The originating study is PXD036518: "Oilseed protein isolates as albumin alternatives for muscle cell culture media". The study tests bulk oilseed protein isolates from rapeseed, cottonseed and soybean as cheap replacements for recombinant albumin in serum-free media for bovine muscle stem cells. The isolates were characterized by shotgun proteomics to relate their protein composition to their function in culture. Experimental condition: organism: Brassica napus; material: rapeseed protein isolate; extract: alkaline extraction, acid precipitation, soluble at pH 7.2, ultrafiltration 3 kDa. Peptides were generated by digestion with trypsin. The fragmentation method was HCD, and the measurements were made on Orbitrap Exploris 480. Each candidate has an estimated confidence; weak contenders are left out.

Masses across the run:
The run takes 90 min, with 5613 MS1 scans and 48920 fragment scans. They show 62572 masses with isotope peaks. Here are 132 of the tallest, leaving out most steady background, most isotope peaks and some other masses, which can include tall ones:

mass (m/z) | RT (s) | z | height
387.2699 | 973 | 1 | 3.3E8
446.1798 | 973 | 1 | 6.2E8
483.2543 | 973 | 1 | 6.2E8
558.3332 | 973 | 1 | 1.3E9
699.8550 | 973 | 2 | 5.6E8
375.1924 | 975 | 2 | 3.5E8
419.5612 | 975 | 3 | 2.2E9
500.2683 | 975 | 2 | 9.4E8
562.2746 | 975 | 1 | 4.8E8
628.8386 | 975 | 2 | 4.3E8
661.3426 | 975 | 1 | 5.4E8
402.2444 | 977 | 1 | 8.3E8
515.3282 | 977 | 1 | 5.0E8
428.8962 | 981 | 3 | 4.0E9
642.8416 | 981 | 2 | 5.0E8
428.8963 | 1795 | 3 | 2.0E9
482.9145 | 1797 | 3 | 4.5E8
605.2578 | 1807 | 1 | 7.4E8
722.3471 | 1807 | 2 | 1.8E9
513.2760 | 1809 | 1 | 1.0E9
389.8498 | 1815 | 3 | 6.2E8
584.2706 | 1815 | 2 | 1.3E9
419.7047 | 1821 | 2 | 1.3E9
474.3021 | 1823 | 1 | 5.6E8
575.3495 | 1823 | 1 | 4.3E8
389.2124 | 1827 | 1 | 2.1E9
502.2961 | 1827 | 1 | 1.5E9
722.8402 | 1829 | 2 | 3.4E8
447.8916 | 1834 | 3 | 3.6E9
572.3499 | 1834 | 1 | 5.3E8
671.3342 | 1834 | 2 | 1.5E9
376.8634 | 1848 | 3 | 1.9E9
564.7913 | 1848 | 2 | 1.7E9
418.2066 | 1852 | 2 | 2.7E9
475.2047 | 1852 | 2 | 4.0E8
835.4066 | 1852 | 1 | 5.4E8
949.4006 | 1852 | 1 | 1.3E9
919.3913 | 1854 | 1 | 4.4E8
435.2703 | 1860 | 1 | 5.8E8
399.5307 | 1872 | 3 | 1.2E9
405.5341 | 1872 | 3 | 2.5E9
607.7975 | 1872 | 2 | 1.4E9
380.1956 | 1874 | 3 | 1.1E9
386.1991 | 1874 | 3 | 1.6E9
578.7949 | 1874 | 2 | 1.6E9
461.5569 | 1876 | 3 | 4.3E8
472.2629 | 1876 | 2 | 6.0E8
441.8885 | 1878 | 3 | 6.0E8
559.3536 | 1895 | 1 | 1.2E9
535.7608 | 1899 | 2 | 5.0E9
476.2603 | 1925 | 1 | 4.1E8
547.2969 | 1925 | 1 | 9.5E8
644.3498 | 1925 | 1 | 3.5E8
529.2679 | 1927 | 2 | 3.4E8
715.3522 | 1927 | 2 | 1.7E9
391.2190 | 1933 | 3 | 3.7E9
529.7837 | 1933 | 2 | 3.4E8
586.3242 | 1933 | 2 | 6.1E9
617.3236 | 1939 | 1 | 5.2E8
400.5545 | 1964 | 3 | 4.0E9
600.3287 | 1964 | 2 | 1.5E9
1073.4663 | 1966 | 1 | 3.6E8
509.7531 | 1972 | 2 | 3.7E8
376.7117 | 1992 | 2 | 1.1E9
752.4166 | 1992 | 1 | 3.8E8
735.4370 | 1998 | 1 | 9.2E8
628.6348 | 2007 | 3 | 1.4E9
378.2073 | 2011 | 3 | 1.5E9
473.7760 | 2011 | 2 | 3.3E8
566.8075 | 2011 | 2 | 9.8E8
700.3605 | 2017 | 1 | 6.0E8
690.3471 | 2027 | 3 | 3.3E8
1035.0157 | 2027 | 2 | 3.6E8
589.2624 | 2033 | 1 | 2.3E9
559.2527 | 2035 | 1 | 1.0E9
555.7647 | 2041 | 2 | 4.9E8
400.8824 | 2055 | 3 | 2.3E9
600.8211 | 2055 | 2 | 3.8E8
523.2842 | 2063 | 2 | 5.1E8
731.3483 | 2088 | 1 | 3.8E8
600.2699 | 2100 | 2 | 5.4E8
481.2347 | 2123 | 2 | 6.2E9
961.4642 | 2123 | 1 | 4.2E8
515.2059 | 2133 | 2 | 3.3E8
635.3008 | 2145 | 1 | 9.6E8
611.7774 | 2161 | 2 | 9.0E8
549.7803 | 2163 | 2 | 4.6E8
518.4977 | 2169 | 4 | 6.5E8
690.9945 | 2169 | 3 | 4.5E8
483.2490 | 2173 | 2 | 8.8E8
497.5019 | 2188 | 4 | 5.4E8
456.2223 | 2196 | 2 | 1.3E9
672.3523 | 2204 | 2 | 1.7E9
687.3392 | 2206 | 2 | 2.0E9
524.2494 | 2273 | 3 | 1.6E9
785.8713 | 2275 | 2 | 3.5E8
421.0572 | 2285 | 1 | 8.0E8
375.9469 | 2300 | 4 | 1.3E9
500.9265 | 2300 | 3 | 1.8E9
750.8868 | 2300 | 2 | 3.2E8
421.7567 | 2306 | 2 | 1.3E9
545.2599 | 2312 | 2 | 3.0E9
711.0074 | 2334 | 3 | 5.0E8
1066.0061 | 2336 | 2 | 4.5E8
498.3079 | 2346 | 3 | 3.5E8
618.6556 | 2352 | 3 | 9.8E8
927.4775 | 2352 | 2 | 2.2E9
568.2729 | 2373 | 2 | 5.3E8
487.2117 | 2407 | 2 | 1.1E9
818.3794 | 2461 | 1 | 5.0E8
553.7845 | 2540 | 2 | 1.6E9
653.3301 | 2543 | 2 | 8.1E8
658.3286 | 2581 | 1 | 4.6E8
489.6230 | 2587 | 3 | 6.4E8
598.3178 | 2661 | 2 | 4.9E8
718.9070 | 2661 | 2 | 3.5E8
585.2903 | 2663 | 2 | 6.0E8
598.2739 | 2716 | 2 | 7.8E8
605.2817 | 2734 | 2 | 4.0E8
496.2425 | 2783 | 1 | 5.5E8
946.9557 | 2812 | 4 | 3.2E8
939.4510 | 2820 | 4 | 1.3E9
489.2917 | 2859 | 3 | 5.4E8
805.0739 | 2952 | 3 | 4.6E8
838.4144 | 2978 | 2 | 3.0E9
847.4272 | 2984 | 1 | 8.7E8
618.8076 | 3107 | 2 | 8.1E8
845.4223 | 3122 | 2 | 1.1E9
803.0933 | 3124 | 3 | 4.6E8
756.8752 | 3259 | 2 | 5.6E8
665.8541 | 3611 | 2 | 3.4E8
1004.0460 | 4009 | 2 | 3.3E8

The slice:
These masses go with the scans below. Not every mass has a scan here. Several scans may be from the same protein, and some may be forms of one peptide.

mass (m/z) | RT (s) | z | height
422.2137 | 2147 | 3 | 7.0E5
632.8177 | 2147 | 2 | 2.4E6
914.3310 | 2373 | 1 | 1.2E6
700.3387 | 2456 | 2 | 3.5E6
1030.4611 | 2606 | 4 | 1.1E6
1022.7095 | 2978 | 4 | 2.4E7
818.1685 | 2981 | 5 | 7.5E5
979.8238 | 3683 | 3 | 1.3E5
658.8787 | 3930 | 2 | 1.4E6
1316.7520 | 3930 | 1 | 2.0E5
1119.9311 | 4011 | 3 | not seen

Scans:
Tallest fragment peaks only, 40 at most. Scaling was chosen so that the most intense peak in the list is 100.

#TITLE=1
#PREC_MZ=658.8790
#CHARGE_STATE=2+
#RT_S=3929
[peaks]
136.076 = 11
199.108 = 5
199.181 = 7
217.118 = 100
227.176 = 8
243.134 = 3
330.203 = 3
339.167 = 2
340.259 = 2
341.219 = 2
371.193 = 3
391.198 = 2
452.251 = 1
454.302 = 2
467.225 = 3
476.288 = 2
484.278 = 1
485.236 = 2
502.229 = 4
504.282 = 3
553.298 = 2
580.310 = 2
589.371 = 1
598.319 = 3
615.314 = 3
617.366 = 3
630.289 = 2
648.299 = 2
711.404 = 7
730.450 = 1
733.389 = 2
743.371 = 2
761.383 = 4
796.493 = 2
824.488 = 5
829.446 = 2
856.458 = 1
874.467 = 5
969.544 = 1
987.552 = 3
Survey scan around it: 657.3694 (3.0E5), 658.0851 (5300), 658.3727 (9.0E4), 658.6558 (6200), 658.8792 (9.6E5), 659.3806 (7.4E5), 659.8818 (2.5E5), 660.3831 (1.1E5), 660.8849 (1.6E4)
Matched peaks:
  217.118 y2 +PT
  330.203 y3 +L
  227.176 b2 +LI
  340.259 b3 +I
  711.404 b7
  824.488 b8 +L
  987.552 b9 +Y
  199.108 y2-H2O
  969.544 b9-H2O
  199.181 a2
  796.493 a8
  243.134 int. IE
  371.193 int. IEQ
  391.198 int. GGLY
  484.278 int. IIEQ
  136.076 Y immonium
Sequences that fit: {"LIIEQGGLYLPT": "99%"}
Source protein: a variant or close relative of Cruciferin CRU1 (CRU1, P33525)

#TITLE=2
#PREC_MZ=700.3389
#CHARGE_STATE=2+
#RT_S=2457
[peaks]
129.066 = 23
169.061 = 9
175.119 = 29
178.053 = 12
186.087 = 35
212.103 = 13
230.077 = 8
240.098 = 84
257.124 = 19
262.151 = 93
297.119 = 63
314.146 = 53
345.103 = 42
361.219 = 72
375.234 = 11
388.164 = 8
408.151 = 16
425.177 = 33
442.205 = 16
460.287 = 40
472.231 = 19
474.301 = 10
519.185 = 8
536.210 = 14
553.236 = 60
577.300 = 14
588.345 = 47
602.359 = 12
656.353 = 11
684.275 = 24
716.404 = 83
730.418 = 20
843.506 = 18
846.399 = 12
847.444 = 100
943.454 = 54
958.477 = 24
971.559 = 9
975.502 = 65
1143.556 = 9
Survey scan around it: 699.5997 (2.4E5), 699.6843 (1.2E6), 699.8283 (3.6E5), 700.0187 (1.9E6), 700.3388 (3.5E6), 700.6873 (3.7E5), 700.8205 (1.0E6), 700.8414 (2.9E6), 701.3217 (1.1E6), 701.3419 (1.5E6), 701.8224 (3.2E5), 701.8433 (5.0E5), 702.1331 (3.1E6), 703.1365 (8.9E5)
Matched peaks:
  958.477 y9
  186.087 b2 +QG
  314.146 b3 +Q
  442.205 b4 +Q
  169.061 b2-NH3
  297.119 b3-NH3
  425.177 b4-NH3
Sequences that fit: {"QGQQGQQGQQGQK": "50%"}
Source protein: a variant or close relative of Cruciferin CRU1 (CRU1, P33525), if the peptide is right

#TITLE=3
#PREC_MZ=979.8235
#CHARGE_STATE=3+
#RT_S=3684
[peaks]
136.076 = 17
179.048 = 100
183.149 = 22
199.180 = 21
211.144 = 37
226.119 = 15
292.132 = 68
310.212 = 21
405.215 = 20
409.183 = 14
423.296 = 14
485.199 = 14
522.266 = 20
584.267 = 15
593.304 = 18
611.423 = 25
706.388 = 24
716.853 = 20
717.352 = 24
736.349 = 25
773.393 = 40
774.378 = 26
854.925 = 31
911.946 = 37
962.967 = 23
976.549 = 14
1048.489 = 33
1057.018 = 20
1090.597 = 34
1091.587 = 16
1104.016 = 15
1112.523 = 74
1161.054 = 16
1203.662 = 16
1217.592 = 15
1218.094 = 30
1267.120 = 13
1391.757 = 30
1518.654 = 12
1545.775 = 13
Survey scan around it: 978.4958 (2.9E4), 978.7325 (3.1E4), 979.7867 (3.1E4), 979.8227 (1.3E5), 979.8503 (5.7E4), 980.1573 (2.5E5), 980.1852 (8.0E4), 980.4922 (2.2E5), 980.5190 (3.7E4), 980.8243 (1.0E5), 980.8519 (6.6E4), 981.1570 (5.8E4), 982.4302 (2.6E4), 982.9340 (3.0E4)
Matched peaks:
  179.048 y1 +C[+57.0215]
  292.132 y2 +I
  405.215 y3 +I
  409.183 b4
  522.266 b5 +I
  593.304 b6 +A
  706.388 b7 +I
  716.853 b14²⁺
  1545.775 b15 +I
  773.393 b15²⁺
  854.925 b16²⁺ +Y
  911.946 b17²⁺ +N
  1048.489 b20²⁺ +TGD
  1112.523 b21²⁺ +Q
  1161.054 b22²⁺ +P
  1217.592 b23²⁺ +L
  1267.120 b24²⁺ +V
  1057.018 y19-H2O²⁺
  1104.016 b21-NH3²⁺
  183.149 int. PL-CO
  211.144 int. PL
  226.119 int. QP
  310.212 int. PLV
  423.296 int. PLVI
  136.076 Y immonium
  717.352 b14²⁺+i
  1218.094 b23²⁺+i
Sequences that fit: {"HGDVIAITAGSSHWIYNTGDQPLVIIC[+57.0215]": "99%"}
Source protein: a variant or close relative of Cruciferin CRU1 (CRU1, P33525)

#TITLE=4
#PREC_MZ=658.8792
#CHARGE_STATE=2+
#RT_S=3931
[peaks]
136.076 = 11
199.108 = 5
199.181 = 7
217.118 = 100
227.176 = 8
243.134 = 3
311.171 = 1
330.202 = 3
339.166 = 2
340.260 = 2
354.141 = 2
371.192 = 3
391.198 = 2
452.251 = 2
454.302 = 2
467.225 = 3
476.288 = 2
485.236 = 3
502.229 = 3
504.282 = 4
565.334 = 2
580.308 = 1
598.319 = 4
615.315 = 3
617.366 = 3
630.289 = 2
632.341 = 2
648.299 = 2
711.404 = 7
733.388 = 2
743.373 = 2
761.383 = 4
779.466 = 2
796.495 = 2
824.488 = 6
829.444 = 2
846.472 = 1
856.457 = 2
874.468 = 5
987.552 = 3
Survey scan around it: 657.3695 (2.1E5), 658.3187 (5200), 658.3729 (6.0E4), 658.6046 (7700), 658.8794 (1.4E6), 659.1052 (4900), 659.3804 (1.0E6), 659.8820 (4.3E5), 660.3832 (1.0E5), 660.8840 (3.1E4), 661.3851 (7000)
Same precursor as scan 1 and at about the same time. Shared peaks include scan 1's b2, b3, b7, b8, b9, y2 and y3.
Matched peaks:
  217.118 y2 +PT
  330.202 y3 +L
  227.176 b2 +LI
  340.260 b3 +I
  711.404 b7
  824.488 b8 +L
  987.552 b9 +Y
  199.108 y2-H2O
  199.181 a2
  796.495 a8
  243.134 int. IE
  371.192 int. IEQ
  391.198 int. GGLY
  136.076 Y immonium
Sequences that fit: {"LIIEQGGLYLPT": "99%"}
Source protein: a variant or close relative of Cruciferin CRU1 (CRU1, P33525)

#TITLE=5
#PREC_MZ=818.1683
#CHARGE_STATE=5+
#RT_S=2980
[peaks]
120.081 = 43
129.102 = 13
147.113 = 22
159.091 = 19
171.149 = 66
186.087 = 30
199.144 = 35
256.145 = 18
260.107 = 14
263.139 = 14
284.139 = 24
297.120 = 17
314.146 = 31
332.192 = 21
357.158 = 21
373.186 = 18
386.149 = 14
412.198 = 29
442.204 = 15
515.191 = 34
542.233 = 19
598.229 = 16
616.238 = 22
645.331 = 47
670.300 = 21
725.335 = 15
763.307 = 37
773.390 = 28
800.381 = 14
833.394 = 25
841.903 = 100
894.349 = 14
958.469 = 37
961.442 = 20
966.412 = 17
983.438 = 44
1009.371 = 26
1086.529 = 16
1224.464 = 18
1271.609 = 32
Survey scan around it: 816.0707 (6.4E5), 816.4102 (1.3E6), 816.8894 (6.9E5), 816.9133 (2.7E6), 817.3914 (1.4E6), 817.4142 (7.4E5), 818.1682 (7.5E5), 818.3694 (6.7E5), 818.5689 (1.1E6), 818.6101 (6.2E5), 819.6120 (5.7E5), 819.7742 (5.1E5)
Matched peaks:
  147.113 y1 +K
  332.192 y3 +GQ
  645.331 y6 +GQQ
  773.390 y7 +Q
  958.469 y9 +GQ
  1086.529 y10 +Q
  1271.609 y12 +GQ
  841.903 y15²⁺ +PWQ
  199.144 b2 +VV
  961.442 b9
  129.102 y1-H2O
  833.394 y15-NH3²⁺
  171.149 a2
  186.087 int. QG
  256.145 int. PW-CO
  260.107 int. MQ
  284.139 int. PW
  314.146 int. QGQ
  357.158 int. QPM
  386.149 int. PGC[+57.0215]A
  412.198 int. QPW
  442.204 int. QGQQ
  515.191 int. PGC[+57.0215]AE
  616.238 int. PGC[+57.0215]AET
  670.300 int. PMQGQQ
  725.335 int. PWQGQQ
  120.081 F immonium
  159.091 W immonium
Sequences that fit: {"VVPGC[+57.0215]AETFMDSQPMQGQQQGQPWQGQQGQQGQQGQK": "90%"}
Source protein: a variant or close relative of Cruciferin CRU1 (CRU1, P33525)

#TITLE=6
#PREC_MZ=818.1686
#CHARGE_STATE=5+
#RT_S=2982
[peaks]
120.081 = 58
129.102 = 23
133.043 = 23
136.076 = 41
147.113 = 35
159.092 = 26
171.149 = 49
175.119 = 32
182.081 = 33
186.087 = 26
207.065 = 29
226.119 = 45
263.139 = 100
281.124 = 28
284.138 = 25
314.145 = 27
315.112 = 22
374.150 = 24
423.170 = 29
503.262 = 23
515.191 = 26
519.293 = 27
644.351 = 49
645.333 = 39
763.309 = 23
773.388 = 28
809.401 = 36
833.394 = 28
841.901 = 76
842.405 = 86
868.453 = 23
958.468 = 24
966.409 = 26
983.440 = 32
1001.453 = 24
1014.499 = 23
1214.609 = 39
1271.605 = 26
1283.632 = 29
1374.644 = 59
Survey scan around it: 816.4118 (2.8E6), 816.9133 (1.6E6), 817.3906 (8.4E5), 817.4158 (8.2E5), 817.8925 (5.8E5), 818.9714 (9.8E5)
Same precursor as scan 5 and at about the same time. Shared peaks include scan 5's y1, y6, y7, y9, y12 and y15²⁺.
Matched peaks:
  147.113 y1 +K
  645.333 y6
  773.388 y7 +Q
  958.468 y9 +GQ
  1271.605 y12 +GQQ
  841.901 y15²⁺ +PWQ
  129.102 y1-H2O
  833.394 y15-NH3²⁺
  171.149 a2
  314.145 int. QGQ
  315.112 int. PGC[+57.0215]
  515.191 int. PGC[+57.0215]AE
  120.081 F immonium
  133.043 C(cam) immonium
  159.092 W immonium
  842.405 y15²⁺+i
Sequences that fit: {"VVPGC[+57.0215]AETFMDSQPMQGQQQGQPWQGQQGQQGQQGQK": "60%"}
Source protein: a variant or close relative of Cruciferin CRU1 (CRU1, P33525), if the peptide is right

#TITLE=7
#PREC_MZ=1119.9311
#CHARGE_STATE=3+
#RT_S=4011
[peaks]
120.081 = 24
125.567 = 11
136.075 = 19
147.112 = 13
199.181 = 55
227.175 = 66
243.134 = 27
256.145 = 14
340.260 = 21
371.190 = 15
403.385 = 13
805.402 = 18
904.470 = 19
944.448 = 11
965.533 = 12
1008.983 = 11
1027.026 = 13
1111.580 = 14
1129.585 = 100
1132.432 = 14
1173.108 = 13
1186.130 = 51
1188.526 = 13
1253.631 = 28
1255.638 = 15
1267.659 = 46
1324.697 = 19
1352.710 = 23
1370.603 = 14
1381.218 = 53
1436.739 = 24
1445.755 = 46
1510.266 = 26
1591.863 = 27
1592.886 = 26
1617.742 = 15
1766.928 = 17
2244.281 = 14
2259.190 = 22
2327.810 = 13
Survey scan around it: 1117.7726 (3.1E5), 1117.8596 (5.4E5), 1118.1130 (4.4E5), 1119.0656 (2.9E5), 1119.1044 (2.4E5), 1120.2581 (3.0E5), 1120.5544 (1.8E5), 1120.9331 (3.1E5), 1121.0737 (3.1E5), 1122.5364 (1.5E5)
Matched peaks:
  805.402 y8
  904.470 y9 +V
  1253.631 y12 +SYV
  1591.863 y15 +PKI
  1129.585 y21²⁺
  1186.130 y22²⁺ +L
  1267.659 y23²⁺ +Y
  1352.710 y25²⁺ +GL
  1381.218 y26²⁺ +G
  227.175 b2 +LI
  340.260 b3 +I
  1592.886 b14
  1766.928 b16 +SS
  1436.739 y27-NH3²⁺
  199.181 a2
  243.134 int. IE
  371.190 int. IEQ
  120.081 F immonium
  136.075 Y immonium
Sequences that fit: {"LIIEQGGLYLPTFFSSPKISYVVQGMGISGR": "90%"}
Source protein: a variant or close relative of Cruciferin CRU1 (CRU1, P33525)

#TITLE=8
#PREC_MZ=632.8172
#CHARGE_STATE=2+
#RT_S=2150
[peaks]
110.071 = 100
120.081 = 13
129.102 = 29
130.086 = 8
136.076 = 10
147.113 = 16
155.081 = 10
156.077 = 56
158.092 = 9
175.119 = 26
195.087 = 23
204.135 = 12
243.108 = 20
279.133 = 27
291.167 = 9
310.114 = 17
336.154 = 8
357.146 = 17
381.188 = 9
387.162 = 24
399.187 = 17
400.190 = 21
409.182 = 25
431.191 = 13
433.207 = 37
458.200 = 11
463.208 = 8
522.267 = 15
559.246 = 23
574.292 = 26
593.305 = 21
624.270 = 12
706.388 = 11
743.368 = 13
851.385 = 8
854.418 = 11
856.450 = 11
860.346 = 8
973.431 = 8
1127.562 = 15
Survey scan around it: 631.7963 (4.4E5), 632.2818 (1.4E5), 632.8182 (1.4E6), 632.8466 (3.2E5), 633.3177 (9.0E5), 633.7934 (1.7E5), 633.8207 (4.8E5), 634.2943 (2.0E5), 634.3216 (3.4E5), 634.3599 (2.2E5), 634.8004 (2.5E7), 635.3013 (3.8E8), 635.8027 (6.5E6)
Against scan 3, this peptide measures about 1672.83 Da lighter. The peaks in common include that scan's b4, b5, b6 and b7.
Matched peaks:
  156.077 y1 +H
  243.108 y2 +S
  387.162 y4 +GS
  458.200 y5 +A
  559.246 y6 +T
  743.368 y8 +AI
  856.450 y9 +I
  1127.562 y12 +GDV
  195.087 b2 +HG
  310.114 b3 +D
  409.182 b4 +V
  522.267 b5 +I
  593.305 b6 +A
  706.388 b7 +I
  381.188 a4
  110.071 H immonium
Sequences that fit: {"HGDVIAITAGSSH": "99%"}
Source protein: a variant or close relative of Cruciferin CRU1 (CRU1, P33525)

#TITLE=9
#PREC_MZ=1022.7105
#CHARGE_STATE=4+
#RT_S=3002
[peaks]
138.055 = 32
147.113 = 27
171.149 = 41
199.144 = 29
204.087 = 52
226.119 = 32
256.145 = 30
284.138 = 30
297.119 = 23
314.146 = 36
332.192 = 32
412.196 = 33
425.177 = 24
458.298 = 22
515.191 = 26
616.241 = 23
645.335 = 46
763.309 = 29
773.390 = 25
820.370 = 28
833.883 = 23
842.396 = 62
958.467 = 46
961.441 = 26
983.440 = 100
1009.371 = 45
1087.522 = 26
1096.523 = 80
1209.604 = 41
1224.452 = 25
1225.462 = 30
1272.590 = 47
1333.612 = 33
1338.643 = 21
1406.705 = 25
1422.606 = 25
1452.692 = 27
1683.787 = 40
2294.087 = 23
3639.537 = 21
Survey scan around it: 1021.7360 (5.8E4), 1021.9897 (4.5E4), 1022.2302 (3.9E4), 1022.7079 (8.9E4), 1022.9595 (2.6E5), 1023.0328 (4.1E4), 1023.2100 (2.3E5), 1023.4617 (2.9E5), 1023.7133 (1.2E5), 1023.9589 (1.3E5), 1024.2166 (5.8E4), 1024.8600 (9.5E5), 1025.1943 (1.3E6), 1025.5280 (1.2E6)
Against scan 5, this peptide measures about 1.01 Da heavier. The peaks in common include that scan's b2, b9, y1, y3, y6, y7 and y9. Shifted by that mass, divided by the ion's charge: that scan's y10 to 1087.522, y12 to 1272.590, y15²⁺ to 842.396.
Matched peaks:
  147.113 y1 +K
  332.192 y3 +GQ
  645.335 y6 +GQQ
  773.390 y7 +Q
  958.467 y9 +GQ
  1087.522 y10 +Q[+0.9840]
  1272.590 y12 +GQ
  1683.787 y15 +PWQ
  842.396 y15²⁺
  1333.612 y24²⁺
  199.144 b2 +VV
  961.441 b9
  1422.606 b13
  833.883 y15-NH3²⁺
  171.149 a2
  314.146 int. QGQ
  412.196 int. QPW
  515.191 int. PGC[+57.0215]AE
  616.241 int. PGC[+57.0215]AET
Sequences that fit: {"VVPGC[+57.0215]AETFMDSQPMQGQQQGQPWQGQQ[+0.9840]GQQGQQGQK": "85%"}
Source protein: a variant or close relative of Cruciferin CRU1 (CRU1, P33525)

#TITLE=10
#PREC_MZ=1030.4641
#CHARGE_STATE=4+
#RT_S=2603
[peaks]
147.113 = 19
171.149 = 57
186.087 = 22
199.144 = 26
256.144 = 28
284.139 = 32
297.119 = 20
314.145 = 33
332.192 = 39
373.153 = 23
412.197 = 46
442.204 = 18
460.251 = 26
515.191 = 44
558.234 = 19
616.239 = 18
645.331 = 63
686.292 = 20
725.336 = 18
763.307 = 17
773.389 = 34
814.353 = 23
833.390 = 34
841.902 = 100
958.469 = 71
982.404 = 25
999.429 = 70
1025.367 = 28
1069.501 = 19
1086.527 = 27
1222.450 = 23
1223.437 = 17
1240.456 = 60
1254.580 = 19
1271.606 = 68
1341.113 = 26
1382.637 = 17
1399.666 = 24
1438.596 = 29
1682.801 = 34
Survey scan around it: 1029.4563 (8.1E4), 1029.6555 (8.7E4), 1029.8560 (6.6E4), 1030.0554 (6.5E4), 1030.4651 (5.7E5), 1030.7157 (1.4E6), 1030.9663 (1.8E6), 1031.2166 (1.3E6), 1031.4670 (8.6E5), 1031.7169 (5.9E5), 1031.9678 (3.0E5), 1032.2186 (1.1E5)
Compared with scan 5, this peptide measures about 32.02 Da heavier. The peaks in common include scan 5's y1, y3, y6, y7, y9, y10, y12 and y15²⁺.
Matched peaks:
  147.113 y1 +K
  332.192 y3 +GQ
  460.251 y4 +Q
  645.331 y6 +GQ
  773.389 y7 +Q
  958.469 y9 +GQ
  1086.527 y10 +Q
  1271.606 y12 +GQ
  1399.666 y13 +Q
  1682.801 y15 +PW
  841.902 y15²⁺
  1341.113 y24²⁺
  199.144 b2 +VV
  1438.596 b13
  1069.501 y10-NH3
  1254.580 y12-NH3
  1382.637 y13-NH3
  833.390 y15-NH3²⁺
  171.149 a2
  186.087 int. QG
  256.144 int. PW-CO
  284.139 int. PW
  314.145 int. QGQ
  373.153 int. QPM[+15.9949]
  412.197 int. QPW
  442.204 int. QGQQ
  515.191 int. PGC[+57.0215]AE
  558.234 int. PM[+15.9949]QGQ
  616.239 int. PGC[+57.0215]AET
  686.292 int. PM[+15.9949]QGQQ
  725.336 int. PWQGQQ
Sequences that fit: {"VVPGC[+57.0215]AETFM[+15.9949]DSQPM[+15.9949]QGQQQGQPWQGQQGQQGQQGQK": "90%"}
Source protein: a variant or close relative of Cruciferin CRU1 (CRU1, P33525)

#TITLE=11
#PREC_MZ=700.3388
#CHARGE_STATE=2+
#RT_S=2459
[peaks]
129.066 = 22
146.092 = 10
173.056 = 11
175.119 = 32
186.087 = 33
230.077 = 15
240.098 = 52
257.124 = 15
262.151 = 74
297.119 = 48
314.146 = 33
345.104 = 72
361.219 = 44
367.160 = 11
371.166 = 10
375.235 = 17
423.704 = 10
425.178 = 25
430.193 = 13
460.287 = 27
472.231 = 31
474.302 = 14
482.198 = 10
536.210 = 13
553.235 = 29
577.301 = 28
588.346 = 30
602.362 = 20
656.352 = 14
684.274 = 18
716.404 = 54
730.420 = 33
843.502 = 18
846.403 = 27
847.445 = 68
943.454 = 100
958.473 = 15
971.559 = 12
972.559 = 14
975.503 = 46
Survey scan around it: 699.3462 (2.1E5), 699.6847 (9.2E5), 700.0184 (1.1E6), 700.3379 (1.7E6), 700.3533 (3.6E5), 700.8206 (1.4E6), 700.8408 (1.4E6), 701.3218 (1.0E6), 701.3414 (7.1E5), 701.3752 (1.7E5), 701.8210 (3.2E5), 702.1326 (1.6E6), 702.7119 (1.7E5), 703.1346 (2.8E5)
Matched peaks:
  958.473 y9
  186.087 b2 +QG
  314.146 b3 +Q
  297.119 b3-NH3
  425.178 b4-NH3
  482.198 b5-NH3
Sequences that fit: {"QGQQGQQGQQGQK": "65%"}
Source protein: a variant or close relative of Cruciferin CRU1 (CRU1, P33525), if the peptide is right

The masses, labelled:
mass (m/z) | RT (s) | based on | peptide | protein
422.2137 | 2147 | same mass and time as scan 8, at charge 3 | HGDVIAITAGSSH | a variant or close relative of CRU1
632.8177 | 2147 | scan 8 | HGDVIAITAGSSH | a variant or close relative of CRU1
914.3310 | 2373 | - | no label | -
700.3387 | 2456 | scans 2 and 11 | QGQQGQQGQQGQK (uncertain) | a variant or close relative of CRU1, if the peptide is right
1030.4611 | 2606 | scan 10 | VVPGC[+57.0215]AETFM[+15.9949]DSQPM[+15.9949]QGQQQGQPWQGQQGQQGQQGQK | a variant or close relative of CRU1
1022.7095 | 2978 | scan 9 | VVPGC[+57.0215]AETFMDSQPMQGQQQGQPWQGQQ[+0.9840]GQQGQQGQK | a variant or close relative of CRU1
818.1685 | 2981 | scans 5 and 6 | VVPGC[+57.0215]AETFMDSQPMQGQQQGQPWQGQQGQQGQQGQK | a variant or close relative of CRU1
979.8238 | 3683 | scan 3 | HGDVIAITAGSSHWIYNTGDQPLVIIC[+57.0215] | a variant or close relative of CRU1
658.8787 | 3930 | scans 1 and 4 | LIIEQGGLYLPT | a variant or close relative of CRU1
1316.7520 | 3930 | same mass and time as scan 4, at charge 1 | LIIEQGGLYLPT | a variant or close relative of CRU1
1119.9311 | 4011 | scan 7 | LIIEQGGLYLPTFFSSPKISYVVQGMGISGR | a variant or close relative of CRU1

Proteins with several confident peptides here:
- Scans 1, 3, 4, 5, 7, 8, 9 and 10: 5 peptides of Cruciferin CRU1 (CRU1, P33525) or of its close relatives. Scans 2, 6 and 11 may belong here too.